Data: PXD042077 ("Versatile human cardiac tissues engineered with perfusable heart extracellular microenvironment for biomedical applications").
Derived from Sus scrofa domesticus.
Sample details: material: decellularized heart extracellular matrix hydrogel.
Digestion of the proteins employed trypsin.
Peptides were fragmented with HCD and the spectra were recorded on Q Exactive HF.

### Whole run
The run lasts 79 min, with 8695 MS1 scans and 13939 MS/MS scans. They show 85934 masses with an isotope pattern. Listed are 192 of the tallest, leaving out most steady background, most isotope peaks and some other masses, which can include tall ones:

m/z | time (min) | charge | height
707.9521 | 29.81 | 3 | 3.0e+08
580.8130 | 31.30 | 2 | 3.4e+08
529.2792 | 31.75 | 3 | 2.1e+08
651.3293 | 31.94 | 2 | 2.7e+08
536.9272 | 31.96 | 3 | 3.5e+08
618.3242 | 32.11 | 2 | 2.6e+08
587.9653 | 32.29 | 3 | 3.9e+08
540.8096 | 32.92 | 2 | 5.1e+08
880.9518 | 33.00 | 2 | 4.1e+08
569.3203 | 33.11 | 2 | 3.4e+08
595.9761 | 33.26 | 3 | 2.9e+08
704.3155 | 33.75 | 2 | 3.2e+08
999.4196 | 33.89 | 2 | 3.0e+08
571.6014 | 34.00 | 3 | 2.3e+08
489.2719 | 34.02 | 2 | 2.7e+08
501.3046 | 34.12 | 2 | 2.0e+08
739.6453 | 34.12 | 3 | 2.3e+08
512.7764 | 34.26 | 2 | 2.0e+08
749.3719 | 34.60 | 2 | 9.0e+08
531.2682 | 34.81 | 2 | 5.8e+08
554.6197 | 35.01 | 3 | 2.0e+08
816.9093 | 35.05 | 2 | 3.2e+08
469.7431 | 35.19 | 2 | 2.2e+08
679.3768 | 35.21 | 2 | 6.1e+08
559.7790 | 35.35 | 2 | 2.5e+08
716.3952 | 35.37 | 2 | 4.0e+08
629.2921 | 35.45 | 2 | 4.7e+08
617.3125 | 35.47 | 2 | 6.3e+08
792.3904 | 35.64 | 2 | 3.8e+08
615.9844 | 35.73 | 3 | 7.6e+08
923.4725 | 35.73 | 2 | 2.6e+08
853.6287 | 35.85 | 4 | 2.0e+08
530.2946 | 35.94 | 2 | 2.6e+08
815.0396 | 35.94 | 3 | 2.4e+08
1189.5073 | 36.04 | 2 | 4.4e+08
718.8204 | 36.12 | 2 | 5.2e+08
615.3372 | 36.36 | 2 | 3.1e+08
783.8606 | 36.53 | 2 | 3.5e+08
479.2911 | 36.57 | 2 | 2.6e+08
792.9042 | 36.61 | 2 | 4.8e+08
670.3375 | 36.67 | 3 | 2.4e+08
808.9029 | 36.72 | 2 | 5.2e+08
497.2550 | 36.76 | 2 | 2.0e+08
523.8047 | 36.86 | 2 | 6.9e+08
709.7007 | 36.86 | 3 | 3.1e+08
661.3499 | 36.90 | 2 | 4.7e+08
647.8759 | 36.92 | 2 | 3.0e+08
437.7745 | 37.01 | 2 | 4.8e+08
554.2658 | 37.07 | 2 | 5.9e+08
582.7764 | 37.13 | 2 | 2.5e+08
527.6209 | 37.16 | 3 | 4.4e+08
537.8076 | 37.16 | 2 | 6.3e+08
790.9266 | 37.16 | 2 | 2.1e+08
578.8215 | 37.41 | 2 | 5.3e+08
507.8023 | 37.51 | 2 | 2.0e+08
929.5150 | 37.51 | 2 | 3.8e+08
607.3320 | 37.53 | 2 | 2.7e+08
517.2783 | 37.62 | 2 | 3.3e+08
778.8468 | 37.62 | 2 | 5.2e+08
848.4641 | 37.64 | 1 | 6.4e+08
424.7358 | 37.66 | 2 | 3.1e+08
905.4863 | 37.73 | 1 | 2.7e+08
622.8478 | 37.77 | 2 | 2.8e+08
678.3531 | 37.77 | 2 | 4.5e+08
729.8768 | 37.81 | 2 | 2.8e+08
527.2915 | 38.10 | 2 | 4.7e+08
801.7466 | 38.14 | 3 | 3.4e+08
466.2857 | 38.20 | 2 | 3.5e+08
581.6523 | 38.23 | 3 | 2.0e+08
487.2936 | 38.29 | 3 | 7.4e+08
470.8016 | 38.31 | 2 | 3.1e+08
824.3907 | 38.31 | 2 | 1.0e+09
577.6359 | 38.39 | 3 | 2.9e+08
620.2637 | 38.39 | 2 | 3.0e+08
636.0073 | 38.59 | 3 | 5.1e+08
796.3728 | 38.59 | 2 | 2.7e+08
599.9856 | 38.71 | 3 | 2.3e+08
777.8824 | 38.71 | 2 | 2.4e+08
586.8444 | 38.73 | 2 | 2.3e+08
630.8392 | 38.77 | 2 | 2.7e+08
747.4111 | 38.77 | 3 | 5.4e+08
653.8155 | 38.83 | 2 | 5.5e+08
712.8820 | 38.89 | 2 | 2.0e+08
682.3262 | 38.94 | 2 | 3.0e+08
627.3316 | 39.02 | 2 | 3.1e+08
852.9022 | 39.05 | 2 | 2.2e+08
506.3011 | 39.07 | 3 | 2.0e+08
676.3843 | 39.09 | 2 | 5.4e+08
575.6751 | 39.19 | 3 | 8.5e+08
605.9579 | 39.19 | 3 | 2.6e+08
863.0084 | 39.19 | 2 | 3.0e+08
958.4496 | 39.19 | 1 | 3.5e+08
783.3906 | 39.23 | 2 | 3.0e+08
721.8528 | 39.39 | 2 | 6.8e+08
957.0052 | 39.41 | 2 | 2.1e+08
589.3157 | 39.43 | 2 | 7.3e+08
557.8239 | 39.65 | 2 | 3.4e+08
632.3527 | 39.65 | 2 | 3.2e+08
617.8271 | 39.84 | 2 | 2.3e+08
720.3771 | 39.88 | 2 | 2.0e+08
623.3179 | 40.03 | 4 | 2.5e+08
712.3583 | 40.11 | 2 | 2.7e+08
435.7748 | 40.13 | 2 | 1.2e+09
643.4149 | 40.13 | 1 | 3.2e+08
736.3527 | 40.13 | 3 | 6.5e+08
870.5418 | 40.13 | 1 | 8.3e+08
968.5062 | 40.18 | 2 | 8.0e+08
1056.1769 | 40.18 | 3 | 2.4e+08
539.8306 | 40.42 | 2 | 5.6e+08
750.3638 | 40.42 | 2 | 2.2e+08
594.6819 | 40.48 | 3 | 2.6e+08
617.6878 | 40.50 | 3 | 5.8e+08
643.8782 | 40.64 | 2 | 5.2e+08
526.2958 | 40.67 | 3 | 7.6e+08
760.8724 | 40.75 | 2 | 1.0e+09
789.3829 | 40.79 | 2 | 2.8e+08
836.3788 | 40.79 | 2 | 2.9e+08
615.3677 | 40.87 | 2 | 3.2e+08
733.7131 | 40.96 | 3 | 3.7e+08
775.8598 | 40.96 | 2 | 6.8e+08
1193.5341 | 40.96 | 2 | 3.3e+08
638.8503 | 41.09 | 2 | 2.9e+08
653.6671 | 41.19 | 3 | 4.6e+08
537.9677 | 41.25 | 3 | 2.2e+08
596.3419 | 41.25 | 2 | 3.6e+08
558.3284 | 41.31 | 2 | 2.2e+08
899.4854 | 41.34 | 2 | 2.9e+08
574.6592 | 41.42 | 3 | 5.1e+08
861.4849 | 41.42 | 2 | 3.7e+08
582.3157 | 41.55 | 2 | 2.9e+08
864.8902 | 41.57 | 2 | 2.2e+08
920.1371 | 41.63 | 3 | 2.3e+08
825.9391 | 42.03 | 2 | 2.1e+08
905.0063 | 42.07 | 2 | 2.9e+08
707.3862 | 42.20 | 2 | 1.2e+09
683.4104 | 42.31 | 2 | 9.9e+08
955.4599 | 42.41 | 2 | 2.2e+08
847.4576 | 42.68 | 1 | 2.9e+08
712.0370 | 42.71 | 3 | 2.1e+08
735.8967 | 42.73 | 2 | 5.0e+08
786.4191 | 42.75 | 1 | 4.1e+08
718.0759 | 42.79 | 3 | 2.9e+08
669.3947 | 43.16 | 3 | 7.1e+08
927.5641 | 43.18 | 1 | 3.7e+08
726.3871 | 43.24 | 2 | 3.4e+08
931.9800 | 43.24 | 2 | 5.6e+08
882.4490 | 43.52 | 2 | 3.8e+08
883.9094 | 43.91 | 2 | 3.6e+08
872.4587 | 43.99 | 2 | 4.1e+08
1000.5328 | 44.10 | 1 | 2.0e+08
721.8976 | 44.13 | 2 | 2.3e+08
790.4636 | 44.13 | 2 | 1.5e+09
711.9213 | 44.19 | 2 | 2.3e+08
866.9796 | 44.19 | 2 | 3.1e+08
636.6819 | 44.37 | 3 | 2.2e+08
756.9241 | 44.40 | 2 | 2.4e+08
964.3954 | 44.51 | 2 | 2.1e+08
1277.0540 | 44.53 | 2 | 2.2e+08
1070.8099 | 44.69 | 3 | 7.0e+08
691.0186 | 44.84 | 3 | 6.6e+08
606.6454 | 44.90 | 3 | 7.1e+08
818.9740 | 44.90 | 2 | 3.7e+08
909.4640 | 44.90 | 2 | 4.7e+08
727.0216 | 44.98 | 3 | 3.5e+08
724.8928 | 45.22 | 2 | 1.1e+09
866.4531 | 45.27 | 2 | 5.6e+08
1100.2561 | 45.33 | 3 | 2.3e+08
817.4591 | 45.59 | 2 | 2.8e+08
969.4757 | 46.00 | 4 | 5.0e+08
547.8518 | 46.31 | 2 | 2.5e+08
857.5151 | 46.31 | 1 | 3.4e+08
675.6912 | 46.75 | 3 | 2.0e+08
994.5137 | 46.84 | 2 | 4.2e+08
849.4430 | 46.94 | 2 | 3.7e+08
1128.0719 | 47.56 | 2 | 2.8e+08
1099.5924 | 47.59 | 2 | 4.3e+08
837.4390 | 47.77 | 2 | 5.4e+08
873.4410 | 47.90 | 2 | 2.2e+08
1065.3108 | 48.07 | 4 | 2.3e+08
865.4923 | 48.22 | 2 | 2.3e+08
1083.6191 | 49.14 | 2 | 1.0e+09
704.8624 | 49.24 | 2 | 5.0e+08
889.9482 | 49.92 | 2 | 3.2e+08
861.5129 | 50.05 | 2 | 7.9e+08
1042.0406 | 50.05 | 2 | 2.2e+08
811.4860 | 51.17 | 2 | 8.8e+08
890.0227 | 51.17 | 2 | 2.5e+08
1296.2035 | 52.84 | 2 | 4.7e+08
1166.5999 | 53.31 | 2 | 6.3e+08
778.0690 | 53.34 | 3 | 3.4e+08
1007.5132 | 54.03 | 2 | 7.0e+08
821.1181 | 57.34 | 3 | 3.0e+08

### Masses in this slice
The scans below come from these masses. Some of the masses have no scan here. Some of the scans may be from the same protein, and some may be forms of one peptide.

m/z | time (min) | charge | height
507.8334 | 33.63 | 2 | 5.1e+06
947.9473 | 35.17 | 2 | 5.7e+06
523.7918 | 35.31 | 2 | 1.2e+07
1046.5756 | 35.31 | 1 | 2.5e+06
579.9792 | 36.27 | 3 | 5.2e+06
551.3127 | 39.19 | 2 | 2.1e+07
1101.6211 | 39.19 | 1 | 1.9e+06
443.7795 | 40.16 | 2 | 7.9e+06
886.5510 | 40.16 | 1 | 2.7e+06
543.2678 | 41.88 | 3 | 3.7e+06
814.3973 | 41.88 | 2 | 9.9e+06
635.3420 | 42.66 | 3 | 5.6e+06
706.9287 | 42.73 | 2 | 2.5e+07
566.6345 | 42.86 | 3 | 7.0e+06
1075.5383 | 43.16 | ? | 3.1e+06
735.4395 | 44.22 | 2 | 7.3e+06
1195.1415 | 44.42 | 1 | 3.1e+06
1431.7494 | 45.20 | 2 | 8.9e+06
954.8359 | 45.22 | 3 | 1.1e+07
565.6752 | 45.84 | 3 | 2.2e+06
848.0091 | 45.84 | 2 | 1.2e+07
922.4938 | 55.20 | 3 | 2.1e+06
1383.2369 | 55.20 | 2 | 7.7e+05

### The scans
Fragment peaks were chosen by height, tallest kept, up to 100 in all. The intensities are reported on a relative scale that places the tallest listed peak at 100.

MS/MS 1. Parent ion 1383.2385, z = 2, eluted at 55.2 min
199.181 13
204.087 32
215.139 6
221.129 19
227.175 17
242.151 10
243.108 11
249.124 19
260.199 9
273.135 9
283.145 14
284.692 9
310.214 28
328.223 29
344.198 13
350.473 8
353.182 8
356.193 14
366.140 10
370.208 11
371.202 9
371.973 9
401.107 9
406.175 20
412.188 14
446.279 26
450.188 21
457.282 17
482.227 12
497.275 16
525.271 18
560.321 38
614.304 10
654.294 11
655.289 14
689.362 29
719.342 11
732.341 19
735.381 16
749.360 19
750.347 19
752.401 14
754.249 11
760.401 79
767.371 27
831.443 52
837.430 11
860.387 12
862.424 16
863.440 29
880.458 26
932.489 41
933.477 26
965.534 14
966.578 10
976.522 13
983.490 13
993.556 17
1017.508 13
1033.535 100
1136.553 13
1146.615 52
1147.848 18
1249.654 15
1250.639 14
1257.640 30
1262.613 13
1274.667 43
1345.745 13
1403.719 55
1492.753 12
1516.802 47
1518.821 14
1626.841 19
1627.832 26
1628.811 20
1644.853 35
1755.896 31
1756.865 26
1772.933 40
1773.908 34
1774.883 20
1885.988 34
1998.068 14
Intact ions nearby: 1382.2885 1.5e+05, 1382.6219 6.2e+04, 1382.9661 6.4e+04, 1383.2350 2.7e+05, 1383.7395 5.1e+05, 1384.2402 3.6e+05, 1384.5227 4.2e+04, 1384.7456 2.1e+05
Peak identities: 260.199 -> y2 | 446.279 -> y3 | 560.321 -> y4 | 689.362 -> y5 | 760.401 -> y6 | 831.443 -> y7 | 932.489 -> y8 | 1033.535 -> y9 | 1146.615 -> y10 | 1274.667 -> y11 | 1403.719 -> y12 | 1516.802 -> y13 | 1644.853 -> y14 | 1772.933 -> y15 | 1885.988 -> y16 | 227.175 -> b2 | 328.223 -> b3 | 752.401 -> b6 | 880.458 -> b7 | 993.556 -> b8 | 1249.654 -> b10 | 1257.640 -> y11-17 | 1626.841 -> y14-18 | 1627.832 -> y14-17 | 1755.896 -> y15-17 | 310.214 -> b3-18 | 457.282 -> b4-18 | 735.381 -> b6-17 | 863.440 -> b7-17 | 976.522 -> b8-17 | 199.181 -> a2 | 215.139 -> IT internal | 221.129 -> TF-28 internal | 242.151 -> QL internal | 243.108 -> NQ internal | 249.124 -> TF internal | 356.193 -> NQL internal | 370.208 -> QLQ internal | 406.175 -> YNQ internal | 412.188 -> TFY internal | 525.271 -> ITFY internal
Hits:
  IITFYNQLQQLEQITTAAENWLK (99%)
From: Dystrophin (DMD, Q5GN48)

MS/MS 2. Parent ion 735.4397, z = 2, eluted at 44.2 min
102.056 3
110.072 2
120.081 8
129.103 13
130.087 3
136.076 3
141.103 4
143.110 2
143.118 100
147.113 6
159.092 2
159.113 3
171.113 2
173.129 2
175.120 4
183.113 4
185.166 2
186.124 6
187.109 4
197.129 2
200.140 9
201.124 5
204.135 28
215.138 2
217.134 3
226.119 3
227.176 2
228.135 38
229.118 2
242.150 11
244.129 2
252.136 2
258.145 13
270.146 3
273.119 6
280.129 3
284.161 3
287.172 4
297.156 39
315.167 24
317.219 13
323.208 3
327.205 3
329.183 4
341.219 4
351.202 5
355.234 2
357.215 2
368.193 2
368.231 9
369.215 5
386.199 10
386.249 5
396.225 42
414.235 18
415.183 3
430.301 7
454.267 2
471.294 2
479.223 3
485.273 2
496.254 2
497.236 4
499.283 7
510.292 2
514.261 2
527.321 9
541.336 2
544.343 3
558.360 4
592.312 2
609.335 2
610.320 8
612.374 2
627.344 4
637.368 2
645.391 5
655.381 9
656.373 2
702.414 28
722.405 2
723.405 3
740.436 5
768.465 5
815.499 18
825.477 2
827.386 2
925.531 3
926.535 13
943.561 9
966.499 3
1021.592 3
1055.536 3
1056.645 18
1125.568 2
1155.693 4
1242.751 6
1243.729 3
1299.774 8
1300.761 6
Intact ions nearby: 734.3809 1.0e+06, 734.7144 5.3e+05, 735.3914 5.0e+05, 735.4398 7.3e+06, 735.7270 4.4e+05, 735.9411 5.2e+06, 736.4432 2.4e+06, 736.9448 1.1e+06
Peak identities: 147.113 -> y1 | 204.135 -> y2 | 317.219 -> y3 | 430.301 -> y4 | 558.360 -> y5 | 645.391 -> y6 | 702.414 -> y7 | 815.499 -> y8 | 943.561 -> y9 | 1056.645 -> y10 | 1242.751 -> y12 | 1299.774 -> y13 | 171.113 -> b1 | 228.135 -> b2 | 315.167 -> b3 | 414.235 -> b4 | 527.321 -> b5 | 655.381 -> b6 | 768.465 -> b7 | 825.477 -> b8 | 129.103 -> y1-18 | 130.087 -> y1-17 | 186.124 -> y2-18 | 187.109 -> y2-17 | 541.336 -> y5-17 | 926.535 -> y9-17 | 297.156 -> b3-18 | 396.225 -> b4-18 | 637.368 -> b6-18 | 143.118 -> a1 | 200.140 -> a2 | 287.172 -> a3 | 226.119 -> GSV-18 internal | 227.176 -> LI internal | 242.150 -> LQ internal | 244.129 -> GSV internal | 258.145 -> LGS internal | 273.119 -> GSQ internal | 329.183 -> SQL internal | 341.219 -> VLQ internal | 355.234 -> LQL internal | 357.215 -> GSVL internal
Hits:
  (cam)-IGSVLQLGSQLIGK (90%)
From: Dystrophin (DMD, Q5GN48)

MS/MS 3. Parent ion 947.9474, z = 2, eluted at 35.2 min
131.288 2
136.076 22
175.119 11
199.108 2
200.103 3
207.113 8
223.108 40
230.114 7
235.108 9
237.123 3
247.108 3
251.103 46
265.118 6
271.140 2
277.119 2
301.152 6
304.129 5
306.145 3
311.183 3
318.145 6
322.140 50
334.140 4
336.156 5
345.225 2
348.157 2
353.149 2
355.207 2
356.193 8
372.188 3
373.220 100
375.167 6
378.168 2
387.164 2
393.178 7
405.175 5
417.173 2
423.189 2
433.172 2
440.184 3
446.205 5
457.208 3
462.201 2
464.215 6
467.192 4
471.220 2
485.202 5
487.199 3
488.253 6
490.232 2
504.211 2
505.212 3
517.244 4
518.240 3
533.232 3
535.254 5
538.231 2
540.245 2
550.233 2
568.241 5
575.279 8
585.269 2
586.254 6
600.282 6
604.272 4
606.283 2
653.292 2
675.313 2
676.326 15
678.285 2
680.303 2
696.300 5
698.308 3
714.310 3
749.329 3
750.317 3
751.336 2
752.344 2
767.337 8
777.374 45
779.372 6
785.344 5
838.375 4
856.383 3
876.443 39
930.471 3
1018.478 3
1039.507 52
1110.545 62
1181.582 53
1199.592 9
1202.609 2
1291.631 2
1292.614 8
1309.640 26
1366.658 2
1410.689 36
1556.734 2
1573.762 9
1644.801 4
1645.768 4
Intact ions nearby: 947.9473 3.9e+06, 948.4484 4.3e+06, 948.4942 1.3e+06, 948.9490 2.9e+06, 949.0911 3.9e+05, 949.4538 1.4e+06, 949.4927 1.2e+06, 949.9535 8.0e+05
Peak identities: 175.119 -> y1 | 373.220 -> y3 | 575.279 -> y5 | 676.326 -> y6 | 777.374 -> y7 | 876.443 -> y8 | 1039.507 -> y9 | 1110.545 -> y10 | 1181.582 -> y11 | 1309.640 -> y12 | 1410.689 -> y13 | 1573.762 -> y14 | 1644.801 -> y15 | 251.103 -> b2 | 322.140 -> b3 | 485.202 -> b4 | 586.254 -> b5 | 714.310 -> b6 | 785.344 -> b7 | 856.383 -> b8 | 355.207 -> y3-18 | 356.193 -> y3-17 | 471.220 -> y4-17 | 1291.631 -> y12-18 | 1292.614 -> y12-17 | 1556.734 -> y14-17 | 304.129 -> b3-18 | 467.192 -> b4-18 | 568.241 -> b5-18 | 696.300 -> b6-18 | 767.337 -> b7-18 | 838.375 -> b8-18 | 223.108 -> a2 | 457.208 -> a4 | 199.108 -> PT internal | 200.103 -> QA internal | 207.113 -> YA-28 internal | 230.114 -> TQ internal | 235.108 -> YA internal | 237.123 -> YT-28 internal | 247.108 -> YT-18 internal | 265.118 -> YT internal | 271.140 -> QAA internal | 301.152 -> TQA internal | 306.145 -> AAY internal | 318.145 -> AYT-18 internal | 336.156 -> AYT internal | 372.188 -> TQAA internal | 375.167 -> YTQ-18 internal | 393.178 -> YTQ internal | 464.215 -> AYTQ internal | 136.076 -> Imm-Y
Hits:
  SYAYTQAAYVTTSDPTR (99%)
From: Dystrophin (DMD, Q5GN48)

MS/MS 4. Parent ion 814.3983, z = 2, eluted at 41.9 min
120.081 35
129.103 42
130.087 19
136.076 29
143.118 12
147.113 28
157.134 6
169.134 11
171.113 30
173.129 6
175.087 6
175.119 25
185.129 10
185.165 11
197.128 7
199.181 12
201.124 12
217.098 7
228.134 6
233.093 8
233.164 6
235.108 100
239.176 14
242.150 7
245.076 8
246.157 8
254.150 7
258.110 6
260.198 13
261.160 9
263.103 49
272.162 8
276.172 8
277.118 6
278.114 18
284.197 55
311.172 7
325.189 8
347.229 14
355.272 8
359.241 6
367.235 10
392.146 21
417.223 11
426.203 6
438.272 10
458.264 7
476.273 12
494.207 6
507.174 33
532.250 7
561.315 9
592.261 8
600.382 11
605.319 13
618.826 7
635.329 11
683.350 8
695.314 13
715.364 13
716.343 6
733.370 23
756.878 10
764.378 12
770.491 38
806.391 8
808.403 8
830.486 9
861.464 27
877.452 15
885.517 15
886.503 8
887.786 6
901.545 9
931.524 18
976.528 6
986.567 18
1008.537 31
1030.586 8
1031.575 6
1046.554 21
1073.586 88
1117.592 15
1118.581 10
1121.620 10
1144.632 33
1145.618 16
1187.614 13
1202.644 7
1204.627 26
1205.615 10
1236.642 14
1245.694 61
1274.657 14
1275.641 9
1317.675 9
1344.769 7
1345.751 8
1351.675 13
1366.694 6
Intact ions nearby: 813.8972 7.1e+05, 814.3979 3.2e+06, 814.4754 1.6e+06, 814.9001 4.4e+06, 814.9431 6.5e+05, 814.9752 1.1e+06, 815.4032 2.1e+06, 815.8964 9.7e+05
Peak identities: 147.113 -> y1 | 260.198 -> y2 | 347.229 -> y3 | 476.273 -> y4 | 605.319 -> y5 | 733.370 -> y6 | 861.464 -> y7 | 1008.537 -> y8 | 1121.620 -> y9 | 561.315 -> y9^2 | 1236.642 -> y10 | 618.826 -> y10^2 | 683.350 -> y11^2 | 756.878 -> y12^2 | 263.103 -> b2 | 392.146 -> b3 | 507.174 -> b4 | 129.103 -> y1-18 | 130.087 -> y1-17 | 458.264 -> y4-18 | 715.364 -> y6-18 | 716.343 -> y6-17 | 235.108 -> a2 | 120.081 -> Imm-F
Hits:
  DFEDLFKQEESLK (99%)
From: Dystrophin (DMD, Q5GN48)

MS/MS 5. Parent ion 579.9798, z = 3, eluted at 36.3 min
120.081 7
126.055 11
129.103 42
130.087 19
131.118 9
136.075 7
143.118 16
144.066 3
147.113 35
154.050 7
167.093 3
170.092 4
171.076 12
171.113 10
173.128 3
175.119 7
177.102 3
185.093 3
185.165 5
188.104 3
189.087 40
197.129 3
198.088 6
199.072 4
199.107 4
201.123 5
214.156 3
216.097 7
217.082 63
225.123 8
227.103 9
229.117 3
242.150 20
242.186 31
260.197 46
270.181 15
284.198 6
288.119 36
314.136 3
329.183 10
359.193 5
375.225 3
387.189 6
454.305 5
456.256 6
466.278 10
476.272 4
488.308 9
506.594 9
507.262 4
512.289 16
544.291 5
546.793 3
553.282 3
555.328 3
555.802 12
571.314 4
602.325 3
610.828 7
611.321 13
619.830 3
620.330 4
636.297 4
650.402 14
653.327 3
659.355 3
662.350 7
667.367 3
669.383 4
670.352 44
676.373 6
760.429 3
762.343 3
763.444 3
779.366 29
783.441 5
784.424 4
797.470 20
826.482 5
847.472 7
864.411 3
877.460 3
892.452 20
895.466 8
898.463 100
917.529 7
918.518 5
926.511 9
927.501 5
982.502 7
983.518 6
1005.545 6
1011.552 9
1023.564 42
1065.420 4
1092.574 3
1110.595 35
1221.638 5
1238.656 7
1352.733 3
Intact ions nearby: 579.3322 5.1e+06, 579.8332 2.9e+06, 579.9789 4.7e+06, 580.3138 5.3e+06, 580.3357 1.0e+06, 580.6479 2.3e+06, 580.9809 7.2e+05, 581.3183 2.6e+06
Peak identities: 147.113 -> y1 | 466.278 -> y3 | 650.402 -> y5 | 797.470 -> y6 | 926.511 -> y7 | 1023.564 -> y8 | 512.289 -> y8^2 | 1110.595 -> y9 | 555.802 -> y9^2 | 1238.656 -> y10 | 619.830 -> y10^2 | 676.373 -> y11^2 | 217.082 -> b2 | 288.119 -> b3 | 387.189 -> b4 | 129.103 -> y1-18 | 130.087 -> y1-17 | 1005.545 -> y8-18 | 546.793 -> y9-18^2 | 1221.638 -> y10-17 | 610.828 -> y10-18^2 | 611.321 -> y10-17^2 | 667.367 -> y11-18^2 | 199.072 -> b2-18 | 189.087 -> a2 | 359.193 -> a4 | 284.198 -> AVL internal | 314.136 -> SPE internal | 329.183 -> LQS internal | 120.081 -> Imm-F | 136.075 -> Imm-Y | 620.330 -> y10^2 13C
Hits:
  SEAVLQSPEFAIYRK (99%)
From: Dystrophin (DMD, Q5GN48)

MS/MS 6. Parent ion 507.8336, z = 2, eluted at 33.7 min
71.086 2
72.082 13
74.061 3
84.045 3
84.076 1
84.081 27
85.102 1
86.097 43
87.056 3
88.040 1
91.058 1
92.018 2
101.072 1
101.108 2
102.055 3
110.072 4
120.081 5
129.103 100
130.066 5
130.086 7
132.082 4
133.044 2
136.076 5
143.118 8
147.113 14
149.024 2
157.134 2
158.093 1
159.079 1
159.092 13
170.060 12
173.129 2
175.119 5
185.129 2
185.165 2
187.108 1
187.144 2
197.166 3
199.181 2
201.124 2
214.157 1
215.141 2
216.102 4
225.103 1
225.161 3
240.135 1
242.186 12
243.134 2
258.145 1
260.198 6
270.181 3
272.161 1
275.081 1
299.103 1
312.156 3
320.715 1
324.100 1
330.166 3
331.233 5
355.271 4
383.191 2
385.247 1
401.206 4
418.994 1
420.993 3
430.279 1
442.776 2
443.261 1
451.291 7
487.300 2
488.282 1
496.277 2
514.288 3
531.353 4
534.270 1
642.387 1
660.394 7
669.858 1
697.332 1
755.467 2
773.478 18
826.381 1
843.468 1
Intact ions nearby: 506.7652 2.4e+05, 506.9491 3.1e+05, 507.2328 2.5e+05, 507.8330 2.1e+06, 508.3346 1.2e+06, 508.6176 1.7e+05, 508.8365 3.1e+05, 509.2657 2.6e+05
Peak identities: 147.113 -> y1 | 260.198 -> y2 | 331.233 -> y3 | 531.353 -> y5 | 660.394 -> y6 | 773.478 -> y7 | 451.291 -> y8^2 | 242.186 -> b2 | 355.271 -> b3 | 755.467 -> b7 | 129.103 -> y1-18 | 130.086 -> y1-17 | 642.387 -> y6-18 | 442.776 -> y8-17^2 | 225.161 -> b2-17 | 272.161 -> SIA internal | 312.156 -> IES-18 internal | 330.166 -> IES internal | 385.247 -> SIAL internal | 401.206 -> ESIA internal | 84.045 -> Imm-E-18 | 84.081 -> Imm-K-17 | 86.097 -> Imm-L/I | 101.108 -> Imm-K | 102.055 -> Imm-E
Hits:
  LKIESIALK (99%)
From: Dystrophin (DMD, Q5GN48)

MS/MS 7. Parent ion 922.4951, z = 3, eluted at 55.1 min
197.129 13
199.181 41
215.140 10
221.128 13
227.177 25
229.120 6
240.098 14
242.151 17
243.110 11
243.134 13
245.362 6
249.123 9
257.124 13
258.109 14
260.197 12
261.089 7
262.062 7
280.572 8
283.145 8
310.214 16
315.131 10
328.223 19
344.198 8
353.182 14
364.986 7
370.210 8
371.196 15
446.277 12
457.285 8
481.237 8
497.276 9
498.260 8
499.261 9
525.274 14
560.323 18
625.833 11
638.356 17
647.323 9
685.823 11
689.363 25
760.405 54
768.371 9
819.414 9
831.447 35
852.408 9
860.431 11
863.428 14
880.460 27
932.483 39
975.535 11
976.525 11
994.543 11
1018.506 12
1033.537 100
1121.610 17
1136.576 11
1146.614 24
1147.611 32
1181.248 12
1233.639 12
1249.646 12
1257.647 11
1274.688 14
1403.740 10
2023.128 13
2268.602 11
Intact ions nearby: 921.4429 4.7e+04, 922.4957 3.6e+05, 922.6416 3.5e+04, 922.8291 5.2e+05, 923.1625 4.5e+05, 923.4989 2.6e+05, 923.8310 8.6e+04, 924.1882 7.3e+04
The same neutral mass as scan 1, at another charge and at about the same time. The peaks in common include scan 1's y5, y6, y7, y8, y9, y10, y11 and y12.
Peak identities: 260.197 -> y2 | 446.277 -> y3 | 560.323 -> y4 | 689.363 -> y5 | 760.405 -> y6 | 831.447 -> y7 | 932.483 -> y8 | 1033.537 -> y9 | 1146.614 -> y10 | 1274.688 -> y11 | 1403.740 -> y12 | 227.177 -> b2 | 328.223 -> b3 | 638.356 -> b5 | 880.460 -> b7 | 1121.610 -> b9 | 1249.646 -> b10 | 1257.647 -> y11-17 | 310.214 -> b3-18 | 457.285 -> b4-18 | 863.428 -> b7-17 | 975.535 -> b8-18 | 976.525 -> b8-17 | 199.181 -> a2 | 197.129 -> IT-18 internal | 215.140 -> IT internal | 221.128 -> TF-28 internal | 240.098 -> EQ-18 internal | 242.151 -> QL internal | 243.110 -> NQ internal | 243.134 -> LE internal | 249.123 -> TF internal | 257.124 -> QQ internal | 258.109 -> EQ internal | 315.131 -> AEN internal | 353.182 -> QLE-18 internal | 370.210 -> QLQ internal | 371.196 -> QLE internal | 525.274 -> ITFY internal | 1147.611 -> y10 13C
Hits:
  IITFYNQLQQLEQITTAAENWLK (99%)
From: Dystrophin (DMD, Q5GN48)

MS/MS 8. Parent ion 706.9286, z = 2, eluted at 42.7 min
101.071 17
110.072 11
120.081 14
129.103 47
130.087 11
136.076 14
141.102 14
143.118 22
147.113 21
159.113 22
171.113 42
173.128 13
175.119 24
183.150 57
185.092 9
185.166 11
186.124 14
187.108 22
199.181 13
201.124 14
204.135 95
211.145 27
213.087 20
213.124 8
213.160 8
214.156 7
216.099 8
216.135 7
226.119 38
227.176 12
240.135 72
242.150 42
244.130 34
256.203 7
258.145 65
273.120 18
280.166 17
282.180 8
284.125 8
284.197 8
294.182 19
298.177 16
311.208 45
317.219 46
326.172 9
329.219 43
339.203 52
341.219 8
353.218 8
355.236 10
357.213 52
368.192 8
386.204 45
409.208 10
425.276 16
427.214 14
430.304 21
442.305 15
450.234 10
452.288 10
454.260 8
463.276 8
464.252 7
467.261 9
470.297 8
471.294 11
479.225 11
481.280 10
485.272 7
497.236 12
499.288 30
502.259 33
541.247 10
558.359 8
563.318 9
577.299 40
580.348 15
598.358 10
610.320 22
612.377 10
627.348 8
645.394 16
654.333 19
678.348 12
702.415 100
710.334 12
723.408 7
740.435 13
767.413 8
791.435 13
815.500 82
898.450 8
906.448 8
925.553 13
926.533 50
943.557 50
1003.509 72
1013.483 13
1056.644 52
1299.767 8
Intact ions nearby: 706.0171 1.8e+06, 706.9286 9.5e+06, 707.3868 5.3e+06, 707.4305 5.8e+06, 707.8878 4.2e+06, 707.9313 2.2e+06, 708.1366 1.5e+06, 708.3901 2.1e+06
Compared with scan 2, the neutral mass is about 57.02 Da lighter. Recurring here: that scan's y4, y5, y6, y7, y8, y9, y10 and y13. Moved by the same mass: that scan's b2 to 171.113, b3 to 258.145, b4 to 357.213, b5 to 470.297, b6 to 598.358.
Peak identities: 147.113 -> y1 | 204.135 -> y2 | 317.219 -> y3 | 430.304 -> y4 | 558.359 -> y5 | 645.394 -> y6 | 702.415 -> y7 | 815.500 -> y8 | 943.557 -> y9 | 1056.644 -> y10 | 1299.767 -> y13 | 171.113 -> b2 | 258.145 -> b3 | 357.213 -> b4 | 470.297 -> b5 | 598.358 -> b6 | 129.103 -> y1-18 | 130.087 -> y1-17 | 186.124 -> y2-18 | 187.108 -> y2-17 | 925.553 -> y9-18 | 926.533 -> y9-17 | 463.276 -> y9-18^2 | 240.135 -> b3-18 | 339.203 -> b4-18 | 452.288 -> b5-18 | 580.348 -> b6-18 | 143.118 -> a2 | 329.219 -> a4 | 442.305 -> a5 | 185.166 -> VL-28 internal | 199.181 -> LI-28 internal | 213.160 -> VL internal | 214.156 -> LQ-28 internal | 216.099 -> SQ internal | 226.119 -> GSV-18 internal | 227.176 -> LI internal | 242.150 -> LQ internal | 244.130 -> GSV internal | 273.120 -> GSQ internal | 284.197 -> LIG internal | 341.219 -> VLQ internal | 355.236 -> LQL internal | 386.204 -> QLGS internal | 101.071 -> Imm-Q
Hits:
  IGSVLQLGSQLIGK (99%)
From: Dystrophin (DMD, Q5GN48)
Likely interfering peptide: ISPLPDITPADFK, charge 2, m/z 707.39; its peaks: 201.124 -> b2 | 294.182 -> y2 | 298.177 -> b3 | 409.208 -> y3 | 577.299 -> y5 | 678.348 -> y6 | 791.435 -> y7 | 1003.509 -> y9

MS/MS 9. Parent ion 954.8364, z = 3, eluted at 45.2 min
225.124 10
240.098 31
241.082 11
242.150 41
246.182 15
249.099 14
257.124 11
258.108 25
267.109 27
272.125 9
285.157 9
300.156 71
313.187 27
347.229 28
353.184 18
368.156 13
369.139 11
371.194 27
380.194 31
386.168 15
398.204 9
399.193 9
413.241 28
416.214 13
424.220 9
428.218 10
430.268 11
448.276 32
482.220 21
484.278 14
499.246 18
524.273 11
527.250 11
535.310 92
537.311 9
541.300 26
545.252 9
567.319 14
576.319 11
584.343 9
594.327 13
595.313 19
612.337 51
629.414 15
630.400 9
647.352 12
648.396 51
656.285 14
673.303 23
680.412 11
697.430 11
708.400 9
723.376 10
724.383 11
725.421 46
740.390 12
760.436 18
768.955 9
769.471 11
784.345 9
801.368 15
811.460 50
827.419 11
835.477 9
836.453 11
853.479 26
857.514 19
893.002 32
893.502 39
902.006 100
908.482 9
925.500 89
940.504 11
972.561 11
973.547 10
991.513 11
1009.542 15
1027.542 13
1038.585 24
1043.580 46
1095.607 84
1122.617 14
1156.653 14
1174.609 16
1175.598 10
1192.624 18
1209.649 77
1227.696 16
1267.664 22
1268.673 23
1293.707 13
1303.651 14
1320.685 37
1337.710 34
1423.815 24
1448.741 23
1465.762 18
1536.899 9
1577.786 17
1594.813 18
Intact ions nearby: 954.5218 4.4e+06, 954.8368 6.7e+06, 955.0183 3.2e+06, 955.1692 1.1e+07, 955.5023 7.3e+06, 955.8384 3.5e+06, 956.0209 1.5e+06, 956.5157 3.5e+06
Peak identities: 246.182 -> y2 | 347.229 -> y3 | 448.276 -> y4 | 535.310 -> y5 | 648.396 -> y6 | 811.460 -> y7 | 925.500 -> y8 | 1038.585 -> y9 | 1095.607 -> y10 | 1209.649 -> y11 | 1337.710 -> y12 | 1465.762 -> y13 | 1594.813 -> y14 | 300.156 -> b3 | 413.241 -> b4 | 541.300 -> b5 | 612.337 -> b6 | 725.421 -> b7 | 853.479 -> b8 | 940.504 -> b9 | 1027.542 -> b10 | 430.268 -> y4-18 | 908.482 -> y8-17 | 1192.624 -> y11-17 | 1320.685 -> y12-17 | 1448.741 -> y13-17 | 724.383 -> y13-18^2 | 1577.786 -> y14-17 | 524.273 -> b5-17 | 594.327 -> b6-18 | 595.313 -> b6-17 | 708.400 -> b7-17 | 835.477 -> b8-18 | 836.453 -> b8-17 | 1009.542 -> b10-18 | 1122.617 -> b11-18 | 584.343 -> a6 | 697.430 -> a7 | 240.098 -> QE-18 internal | 242.150 -> LQ internal | 257.124 -> QQ internal | 258.108 -> QE internal | 285.157 -> NGL internal | 313.187 -> LQA internal | 353.184 -> ELQ-18 internal | 368.156 -> QEQ-18 internal | 371.194 -> ELQ internal | 386.168 -> QEQ internal | 416.214 -> LQSS internal | 428.218 -> GELQ internal
Hits:
  LGELQALQSSLQEQQNGLNYLSTTVK (99%)
From: Dystrophin (DMD, Q5GN48)

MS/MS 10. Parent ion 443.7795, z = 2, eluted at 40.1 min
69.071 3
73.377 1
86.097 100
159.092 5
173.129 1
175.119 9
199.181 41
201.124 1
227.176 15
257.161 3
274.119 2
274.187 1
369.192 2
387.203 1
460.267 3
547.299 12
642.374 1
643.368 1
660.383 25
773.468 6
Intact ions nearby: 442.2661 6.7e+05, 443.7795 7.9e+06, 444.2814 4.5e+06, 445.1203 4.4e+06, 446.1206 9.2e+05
Peak identities: 175.119 -> y1 | 274.187 -> y2 | 460.267 -> y3 | 547.299 -> y4 | 660.383 -> y5 | 773.468 -> y6 | 227.176 -> b2 | 257.161 -> y2-17 | 642.374 -> y5-18 | 199.181 -> a2 | 173.129 -> LS-28 internal | 201.124 -> LS internal | 274.119 -> SW internal | 369.192 -> LSW-18 internal | 387.203 -> LSW internal | 86.097 -> Imm-L/I | 159.092 -> Imm-W
Hits:
  ILLSWVR (99%)
From: Dystrophin (DMD, Q5GN48)

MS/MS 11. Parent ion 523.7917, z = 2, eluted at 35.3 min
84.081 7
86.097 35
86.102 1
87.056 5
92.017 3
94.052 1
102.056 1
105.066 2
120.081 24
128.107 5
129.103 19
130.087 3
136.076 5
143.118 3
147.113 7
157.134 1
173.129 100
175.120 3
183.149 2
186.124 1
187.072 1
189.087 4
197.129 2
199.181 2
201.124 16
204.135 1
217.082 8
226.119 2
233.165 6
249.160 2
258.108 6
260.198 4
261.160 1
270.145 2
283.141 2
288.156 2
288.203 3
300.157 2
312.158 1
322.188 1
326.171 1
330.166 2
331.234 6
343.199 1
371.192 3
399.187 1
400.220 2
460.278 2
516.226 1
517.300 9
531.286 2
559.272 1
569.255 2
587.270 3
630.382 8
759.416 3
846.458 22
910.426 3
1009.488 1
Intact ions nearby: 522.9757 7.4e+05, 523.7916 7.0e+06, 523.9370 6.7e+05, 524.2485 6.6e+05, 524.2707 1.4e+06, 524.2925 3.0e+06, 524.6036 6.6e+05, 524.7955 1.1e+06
Peak identities: 147.113 -> y1 | 260.198 -> y2 | 331.234 -> y3 | 460.278 -> y4 | 517.300 -> y5 | 630.382 -> y6 | 846.458 -> y8 | 201.124 -> b2 | 288.156 -> b3 | 129.103 -> y1-18 | 130.087 -> y1-17 | 270.145 -> b3-18 | 399.187 -> b4-18 | 173.129 -> a2 | 187.072 -> GE internal | 189.087 -> SE-28 internal | 217.082 -> SE internal | 258.108 -> GEA internal | 300.157 -> EIG internal | 312.158 -> ISE-18 internal | 330.166 -> ISE internal | 371.192 -> IGEA internal | 84.081 -> Imm-K-17 | 86.097 -> Imm-L/I | 102.056 -> Imm-E
Hits:
  SISEIGEALK (99%)
From: Dystrophin (DMD, Q5GN48)

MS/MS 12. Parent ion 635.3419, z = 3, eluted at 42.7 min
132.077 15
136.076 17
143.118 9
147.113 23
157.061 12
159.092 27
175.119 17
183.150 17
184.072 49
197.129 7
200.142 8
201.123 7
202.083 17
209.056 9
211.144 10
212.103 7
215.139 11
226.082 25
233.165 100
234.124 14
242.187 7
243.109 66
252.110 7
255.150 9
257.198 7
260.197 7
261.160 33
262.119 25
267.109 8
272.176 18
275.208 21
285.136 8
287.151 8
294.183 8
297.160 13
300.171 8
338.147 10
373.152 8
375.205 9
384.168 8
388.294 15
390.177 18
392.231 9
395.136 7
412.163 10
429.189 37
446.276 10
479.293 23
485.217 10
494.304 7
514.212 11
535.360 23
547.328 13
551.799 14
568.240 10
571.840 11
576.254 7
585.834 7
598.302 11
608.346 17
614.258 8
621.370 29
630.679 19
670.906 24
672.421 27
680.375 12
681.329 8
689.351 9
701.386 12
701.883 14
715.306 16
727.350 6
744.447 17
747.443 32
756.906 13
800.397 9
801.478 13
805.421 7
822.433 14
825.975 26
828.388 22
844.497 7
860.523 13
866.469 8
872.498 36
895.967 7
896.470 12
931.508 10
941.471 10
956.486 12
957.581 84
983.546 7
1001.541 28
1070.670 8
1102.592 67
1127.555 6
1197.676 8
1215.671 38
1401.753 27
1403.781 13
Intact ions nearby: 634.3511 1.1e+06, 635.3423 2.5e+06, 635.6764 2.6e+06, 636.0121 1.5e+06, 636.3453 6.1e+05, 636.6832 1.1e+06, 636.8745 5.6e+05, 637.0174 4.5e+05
Peak identities: 147.113 -> y1 | 275.208 -> y2 | 388.294 -> y3 | 535.360 -> y4 | 672.421 -> y5 | 872.498 -> y7 | 1001.541 -> y8 | 1102.592 -> y9 | 551.799 -> y9^2 | 1215.671 -> y10 | 608.346 -> y10^2 | 1401.753 -> y11 | 701.386 -> y11^2 | 822.433 -> y13^2 | 895.967 -> y14^2 | 261.160 -> b2 | 375.205 -> b3 | 689.351 -> b5 | 257.198 -> y2-18 | 392.231 -> y6-18^2 | 983.546 -> y8-18 | 1197.676 -> y10-18 | 756.906 -> y12-17^2 | 233.165 -> a2 | 338.147 -> AEH internal | 390.177 -> FNQ internal | 429.189 -> NQW internal | 485.217 -> AEHF internal | 576.254 -> FNQW internal | 159.092 -> Imm-W | 701.883 -> y11^2 13C | 896.470 -> y14^2 13C
Hits:
  IFNQWLTEAEHFLKK (99%)
From: Dystrophin (DMD, Q5GN48)

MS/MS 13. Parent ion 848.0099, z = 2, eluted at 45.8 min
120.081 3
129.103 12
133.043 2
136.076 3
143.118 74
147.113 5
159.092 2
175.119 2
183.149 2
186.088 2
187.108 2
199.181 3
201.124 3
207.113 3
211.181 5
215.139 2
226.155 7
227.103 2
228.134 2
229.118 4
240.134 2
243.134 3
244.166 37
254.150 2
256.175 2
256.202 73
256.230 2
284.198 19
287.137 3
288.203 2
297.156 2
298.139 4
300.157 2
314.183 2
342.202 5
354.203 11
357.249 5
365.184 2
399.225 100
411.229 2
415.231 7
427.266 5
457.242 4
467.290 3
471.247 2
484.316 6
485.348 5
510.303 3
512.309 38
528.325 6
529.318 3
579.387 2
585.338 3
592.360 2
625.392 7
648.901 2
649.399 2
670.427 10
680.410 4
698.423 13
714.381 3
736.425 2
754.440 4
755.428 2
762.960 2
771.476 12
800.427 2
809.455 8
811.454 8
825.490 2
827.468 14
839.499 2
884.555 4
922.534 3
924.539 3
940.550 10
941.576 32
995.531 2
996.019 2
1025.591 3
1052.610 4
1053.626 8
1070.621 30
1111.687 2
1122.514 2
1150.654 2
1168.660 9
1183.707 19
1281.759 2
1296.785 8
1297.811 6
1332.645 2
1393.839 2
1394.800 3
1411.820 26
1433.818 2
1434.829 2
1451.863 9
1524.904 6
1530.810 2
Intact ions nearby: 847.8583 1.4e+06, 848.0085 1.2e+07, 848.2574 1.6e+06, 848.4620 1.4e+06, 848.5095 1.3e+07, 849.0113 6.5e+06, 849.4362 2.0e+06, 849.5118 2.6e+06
Peak identities: 147.113 -> y1 | 244.166 -> y2 | 357.249 -> y3 | 485.348 -> y4 | 670.427 -> y6 | 771.476 -> y7 | 884.555 -> y8 | 941.576 -> y9 | 1070.621 -> y10 | 1183.707 -> y11 | 592.360 -> y11^2 | 1296.785 -> y12 | 648.901 -> y12^2 | 1411.820 -> y13 | 1524.904 -> y14 | 762.960 -> y14^2 | 284.198 -> b2 | 399.225 -> b3 | 512.309 -> b4 | 625.392 -> b5 | 754.440 -> b6 | 811.454 -> b7 | 924.539 -> b8 | 1025.591 -> b9 | 1451.863 -> b13 | 129.103 -> y1-18 | 226.155 -> y2-18 | 1052.610 -> y10-18 | 1394.800 -> y13-17 | 736.425 -> b6-18 | 1433.818 -> b13-18 | 1434.829 -> b13-17 | 143.118 -> a1 | 256.202 -> a2 | 484.316 -> a4 | 839.499 -> parent-17^2 | 186.088 -> GQ internal | 201.124 -> LD-28 internal | 215.139 -> LT internal | 229.118 -> LD internal | 243.134 -> LE internal | 287.137 -> TGQ internal | 300.157 -> LEG internal | 314.183 -> GQK internal | 342.202 -> LDL internal | 415.231 -> TGQK internal | 427.266 -> GQKL internal | 471.247 -> DLLE internal | 649.399 -> y12^2 13C
Hits:
  (cam)-LLDLLEGLTGQKLPK (90%)
From: Dystrophin (DMD, Q5GN48)

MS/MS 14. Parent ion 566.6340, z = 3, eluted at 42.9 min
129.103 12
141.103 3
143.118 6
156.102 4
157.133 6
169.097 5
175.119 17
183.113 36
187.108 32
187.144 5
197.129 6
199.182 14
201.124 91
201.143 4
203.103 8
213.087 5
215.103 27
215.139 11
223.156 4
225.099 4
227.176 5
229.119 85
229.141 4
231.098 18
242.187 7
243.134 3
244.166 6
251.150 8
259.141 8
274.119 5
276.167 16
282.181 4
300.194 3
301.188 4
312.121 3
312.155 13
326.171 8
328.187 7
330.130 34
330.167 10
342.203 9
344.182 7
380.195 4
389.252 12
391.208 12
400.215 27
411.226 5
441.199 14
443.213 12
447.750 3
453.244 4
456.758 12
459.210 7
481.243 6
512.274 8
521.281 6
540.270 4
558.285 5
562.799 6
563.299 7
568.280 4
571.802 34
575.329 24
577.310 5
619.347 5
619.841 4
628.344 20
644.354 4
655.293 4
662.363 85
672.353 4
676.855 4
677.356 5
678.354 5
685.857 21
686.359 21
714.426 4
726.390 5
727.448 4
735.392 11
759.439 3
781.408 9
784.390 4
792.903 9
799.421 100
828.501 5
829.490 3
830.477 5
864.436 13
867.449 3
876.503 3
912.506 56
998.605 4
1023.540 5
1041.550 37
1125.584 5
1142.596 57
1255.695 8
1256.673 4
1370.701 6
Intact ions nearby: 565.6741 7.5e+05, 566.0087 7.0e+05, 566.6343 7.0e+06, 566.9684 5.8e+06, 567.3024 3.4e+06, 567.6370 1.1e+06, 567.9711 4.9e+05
Peak identities: 175.119 -> y1 | 276.167 -> y2 | 389.252 -> y3 | 575.329 -> y4 | 662.363 -> y5 | 799.421 -> y6 | 400.215 -> y6^2 | 912.506 -> y7 | 456.758 -> y7^2 | 1041.550 -> y8 | 521.281 -> y8^2 | 1142.596 -> y9 | 571.802 -> y9^2 | 628.344 -> y10^2 | 1370.701 -> y11 | 685.857 -> y11^2 | 735.392 -> y12^2 | 792.903 -> y13^2 | 229.119 -> b2 | 328.187 -> b3 | 443.213 -> b4 | 259.141 -> y2-17 | 644.354 -> y5-18 | 781.408 -> y6-18 | 391.208 -> y6-18^2 | 447.750 -> y7-18^2 | 1023.540 -> y8-18 | 512.274 -> y8-18^2 | 562.799 -> y9-18^2 | 676.855 -> y11-18^2 | 726.390 -> y12-18^2 | 784.390 -> y13-17^2 | 201.124 -> a2 | 300.194 -> a3 | 187.108 -> DV-28 internal | 187.144 -> IT-28 internal | 197.129 -> IT-18 internal | 203.103 -> TE-28 internal | 213.087 -> TE-18 internal | 215.103 -> DV internal | 215.139 -> IT internal | 223.156 -> LH-28 internal | 225.099 -> HS internal | 231.098 -> TE internal | 243.134 -> EL internal | 251.150 -> LH internal | 274.119 -> SW internal | 312.155 -> DIT-18 internal | 326.171 -> ITE-18 internal | 330.130 -> DVD internal | 330.167 -> DIT internal | 344.182 -> ITE internal | 380.195 -> ELH internal | 459.210 -> DITE internal | 481.243 -> TELH internal | 563.299 -> y9-18^2 13C | 677.356 -> y11-18^2 13C | 686.359 -> y11^2 13C
Hits:
  LDVDITELHSWITR (99%)
From: Dystrophin (DMD, Q5GN48)

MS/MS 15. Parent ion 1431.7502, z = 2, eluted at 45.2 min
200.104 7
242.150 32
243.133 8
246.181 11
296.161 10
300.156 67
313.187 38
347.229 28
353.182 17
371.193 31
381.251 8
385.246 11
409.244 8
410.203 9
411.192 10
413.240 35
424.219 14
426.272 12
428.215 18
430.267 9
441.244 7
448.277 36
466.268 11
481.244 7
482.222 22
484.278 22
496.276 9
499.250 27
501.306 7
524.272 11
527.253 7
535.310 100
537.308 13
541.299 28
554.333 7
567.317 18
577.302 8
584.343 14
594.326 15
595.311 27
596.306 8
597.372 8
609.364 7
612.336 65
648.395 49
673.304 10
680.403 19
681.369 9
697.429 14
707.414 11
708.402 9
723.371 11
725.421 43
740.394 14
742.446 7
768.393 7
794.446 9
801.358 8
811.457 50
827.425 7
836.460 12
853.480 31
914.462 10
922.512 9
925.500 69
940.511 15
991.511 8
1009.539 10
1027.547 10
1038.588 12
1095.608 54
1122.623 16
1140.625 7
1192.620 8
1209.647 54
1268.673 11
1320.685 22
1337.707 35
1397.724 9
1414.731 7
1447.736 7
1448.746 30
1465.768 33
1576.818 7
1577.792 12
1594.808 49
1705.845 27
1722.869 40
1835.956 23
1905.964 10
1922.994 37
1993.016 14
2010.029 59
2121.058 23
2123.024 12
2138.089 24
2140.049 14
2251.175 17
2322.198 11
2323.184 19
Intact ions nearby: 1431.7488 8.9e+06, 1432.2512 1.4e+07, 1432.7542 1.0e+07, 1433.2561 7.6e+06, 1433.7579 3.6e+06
Same neutral mass as scan 9, at another charge and at about the same time. Recurring here: scan 9's y7, y8, y9, y10, y11, y12, y13 and y14.
Peak identities: 246.181 -> y2 | 347.229 -> y3 | 448.277 -> y4 | 535.310 -> y5 | 648.395 -> y6 | 811.457 -> y7 | 925.500 -> y8 | 1038.588 -> y9 | 1095.608 -> y10 | 1209.647 -> y11 | 1337.707 -> y12 | 1465.768 -> y13 | 1594.808 -> y14 | 1722.869 -> y15 | 1835.956 -> y16 | 1922.994 -> y17 | 2010.029 -> y18 | 2138.089 -> y19 | 2251.175 -> y20 | 2322.198 -> y21 | 300.156 -> b3 | 413.240 -> b4 | 541.299 -> b5 | 612.336 -> b6 | 725.421 -> b7 | 853.480 -> b8 | 940.511 -> b9 | 1027.547 -> b10 | 1140.625 -> b11 | 1397.724 -> b13 | 430.267 -> y4-18 | 1192.620 -> y11-17 | 1320.685 -> y12-17 | 1448.746 -> y13-17 | 1577.792 -> y14-17 | 1705.845 -> y15-17 | 1905.964 -> y17-17 | 2121.058 -> y19-17 | 524.272 -> b5-17 | 594.326 -> b6-18 | 595.311 -> b6-17 | 707.414 -> b7-18 | 836.460 -> b8-17 | 1009.539 -> b10-18 | 1122.623 -> b11-18 | 385.246 -> a4 | 584.343 -> a6 | 697.429 -> a7 | 200.104 -> QA internal | 242.150 -> LQ internal | 243.133 -> EL internal | 313.187 -> LQA internal | 353.182 -> ELQ-18 internal | 371.193 -> ELQ internal | 426.272 -> LQAL internal | 428.215 -> GELQ internal | 441.244 -> QALQ internal | 499.250 -> LQEQ internal | 2323.184 -> y21 13C
Hits:
  LGELQALQSSLQEQQNGLNYLSTTVK (99%)
From: Dystrophin (DMD, Q5GN48)

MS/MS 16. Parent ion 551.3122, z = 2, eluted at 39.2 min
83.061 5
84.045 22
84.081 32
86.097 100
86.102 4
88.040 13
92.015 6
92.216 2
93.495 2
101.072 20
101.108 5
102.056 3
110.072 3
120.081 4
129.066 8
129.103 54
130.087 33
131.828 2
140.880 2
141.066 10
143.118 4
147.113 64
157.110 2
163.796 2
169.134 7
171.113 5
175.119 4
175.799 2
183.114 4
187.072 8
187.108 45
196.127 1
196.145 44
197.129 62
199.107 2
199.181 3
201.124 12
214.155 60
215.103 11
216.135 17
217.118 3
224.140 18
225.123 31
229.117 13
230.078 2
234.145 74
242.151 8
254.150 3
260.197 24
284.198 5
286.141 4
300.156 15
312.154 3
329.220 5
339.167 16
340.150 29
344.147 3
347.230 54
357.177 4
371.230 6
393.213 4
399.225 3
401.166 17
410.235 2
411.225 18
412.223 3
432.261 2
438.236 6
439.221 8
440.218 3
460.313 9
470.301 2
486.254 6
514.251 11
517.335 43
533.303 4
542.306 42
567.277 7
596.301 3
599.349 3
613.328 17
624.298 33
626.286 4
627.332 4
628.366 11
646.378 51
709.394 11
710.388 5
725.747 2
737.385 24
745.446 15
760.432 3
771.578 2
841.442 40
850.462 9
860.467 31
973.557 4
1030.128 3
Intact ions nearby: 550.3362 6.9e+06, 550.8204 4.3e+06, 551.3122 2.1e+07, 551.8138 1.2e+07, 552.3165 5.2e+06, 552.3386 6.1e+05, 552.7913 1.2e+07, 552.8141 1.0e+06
Peak identities: 147.113 -> y1 | 234.145 -> y2 | 347.230 -> y3 | 460.313 -> y4 | 517.335 -> y5 | 646.378 -> y6 | 745.446 -> y7 | 860.467 -> y8 | 973.557 -> y9 | 242.151 -> b2 | 357.177 -> b3 | 129.103 -> y1-18 | 130.087 -> y1-17 | 216.135 -> y2-18 | 217.118 -> y2-17 | 329.220 -> y3-18 | 628.366 -> y6-18 | 224.140 -> b2-18 | 225.123 -> b2-17 | 339.167 -> b3-18 | 340.150 -> b3-17 | 438.236 -> b4-18 | 439.221 -> b4-17 | 567.277 -> b5-18 | 624.298 -> b6-18 | 737.385 -> b7-18 | 850.462 -> b8-18 | 101.072 -> a1 | 214.155 -> a2 | 542.306 -> parent-18^2 | 143.118 -> GI-28 internal | 171.113 -> GI internal | 183.114 -> LS-18 internal | 187.072 -> EG internal | 187.108 -> DV-28 internal | 201.124 -> LS internal | 215.103 -> DV internal | 229.117 -> LD internal | 284.198 -> GIL internal | 286.141 -> VEG internal | 300.156 -> EGI internal | 344.147 -> DVE internal | 371.230 -> GILS internal | 399.225 -> VEGI internal | 401.166 -> DVEG internal | 84.045 -> Imm-E-18 | 84.081 -> Imm-K-17 | 86.097 -> Imm-L/I | 88.040 -> Imm-D | 101.108 -> Imm-K | 102.056 -> Imm-E
Hits:
  QLDVEGILSK (99%)
From: Dystrophin (DMD, Q5GN48)

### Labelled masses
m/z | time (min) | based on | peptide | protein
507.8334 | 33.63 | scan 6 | LKIESIALK | DMD
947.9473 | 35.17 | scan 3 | SYAYTQAAYVTTSDPTR | DMD
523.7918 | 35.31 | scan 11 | SISEIGEALK | DMD
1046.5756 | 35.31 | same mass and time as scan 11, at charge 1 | SISEIGEALK | DMD
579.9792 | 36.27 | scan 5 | SEAVLQSPEFAIYRK | DMD
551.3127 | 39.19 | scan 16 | QLDVEGILSK | DMD
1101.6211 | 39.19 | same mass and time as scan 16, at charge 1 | QLDVEGILSK | DMD
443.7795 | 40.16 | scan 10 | ILLSWVR | DMD
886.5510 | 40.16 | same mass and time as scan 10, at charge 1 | ILLSWVR | DMD
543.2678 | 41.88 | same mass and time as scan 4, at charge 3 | DFEDLFKQEESLK | DMD
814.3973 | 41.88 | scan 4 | DFEDLFKQEESLK | DMD
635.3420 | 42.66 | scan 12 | IFNQWLTEAEHFLKK | DMD
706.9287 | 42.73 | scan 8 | IGSVLQLGSQLIGK | DMD
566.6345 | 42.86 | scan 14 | LDVDITELHSWITR | DMD
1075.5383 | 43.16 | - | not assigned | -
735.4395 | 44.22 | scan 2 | (cam)-IGSVLQLGSQLIGK | DMD
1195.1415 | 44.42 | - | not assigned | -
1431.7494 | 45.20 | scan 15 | LGELQALQSSLQEQQNGLNYLSTTVK | DMD
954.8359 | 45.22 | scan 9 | LGELQALQSSLQEQQNGLNYLSTTVK | DMD
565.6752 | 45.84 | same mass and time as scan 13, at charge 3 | (cam)-LLDLLEGLTGQKLPK | DMD
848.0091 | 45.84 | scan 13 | (cam)-LLDLLEGLTGQKLPK | DMD
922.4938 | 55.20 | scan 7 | IITFYNQLQQLEQITTAAENWLK | DMD
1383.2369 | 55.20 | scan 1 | IITFYNQLQQLEQITTAAENWLK | DMD

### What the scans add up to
- Scans 1, 2, 3, 4, 5, 6, 7, 8, 9, 10, 11, 12, 13, 14, 15 and 16: 13 peptides of Dystrophin (DMD, Q5GN48). These scans cover residues 46-60, 135-141, 294-310, 392-405, 720-748, 828-850, 886-894, 975-1000, 1626-1635, 2023-2035, 2111-2125 and 2365-2374 of its 3674 residues.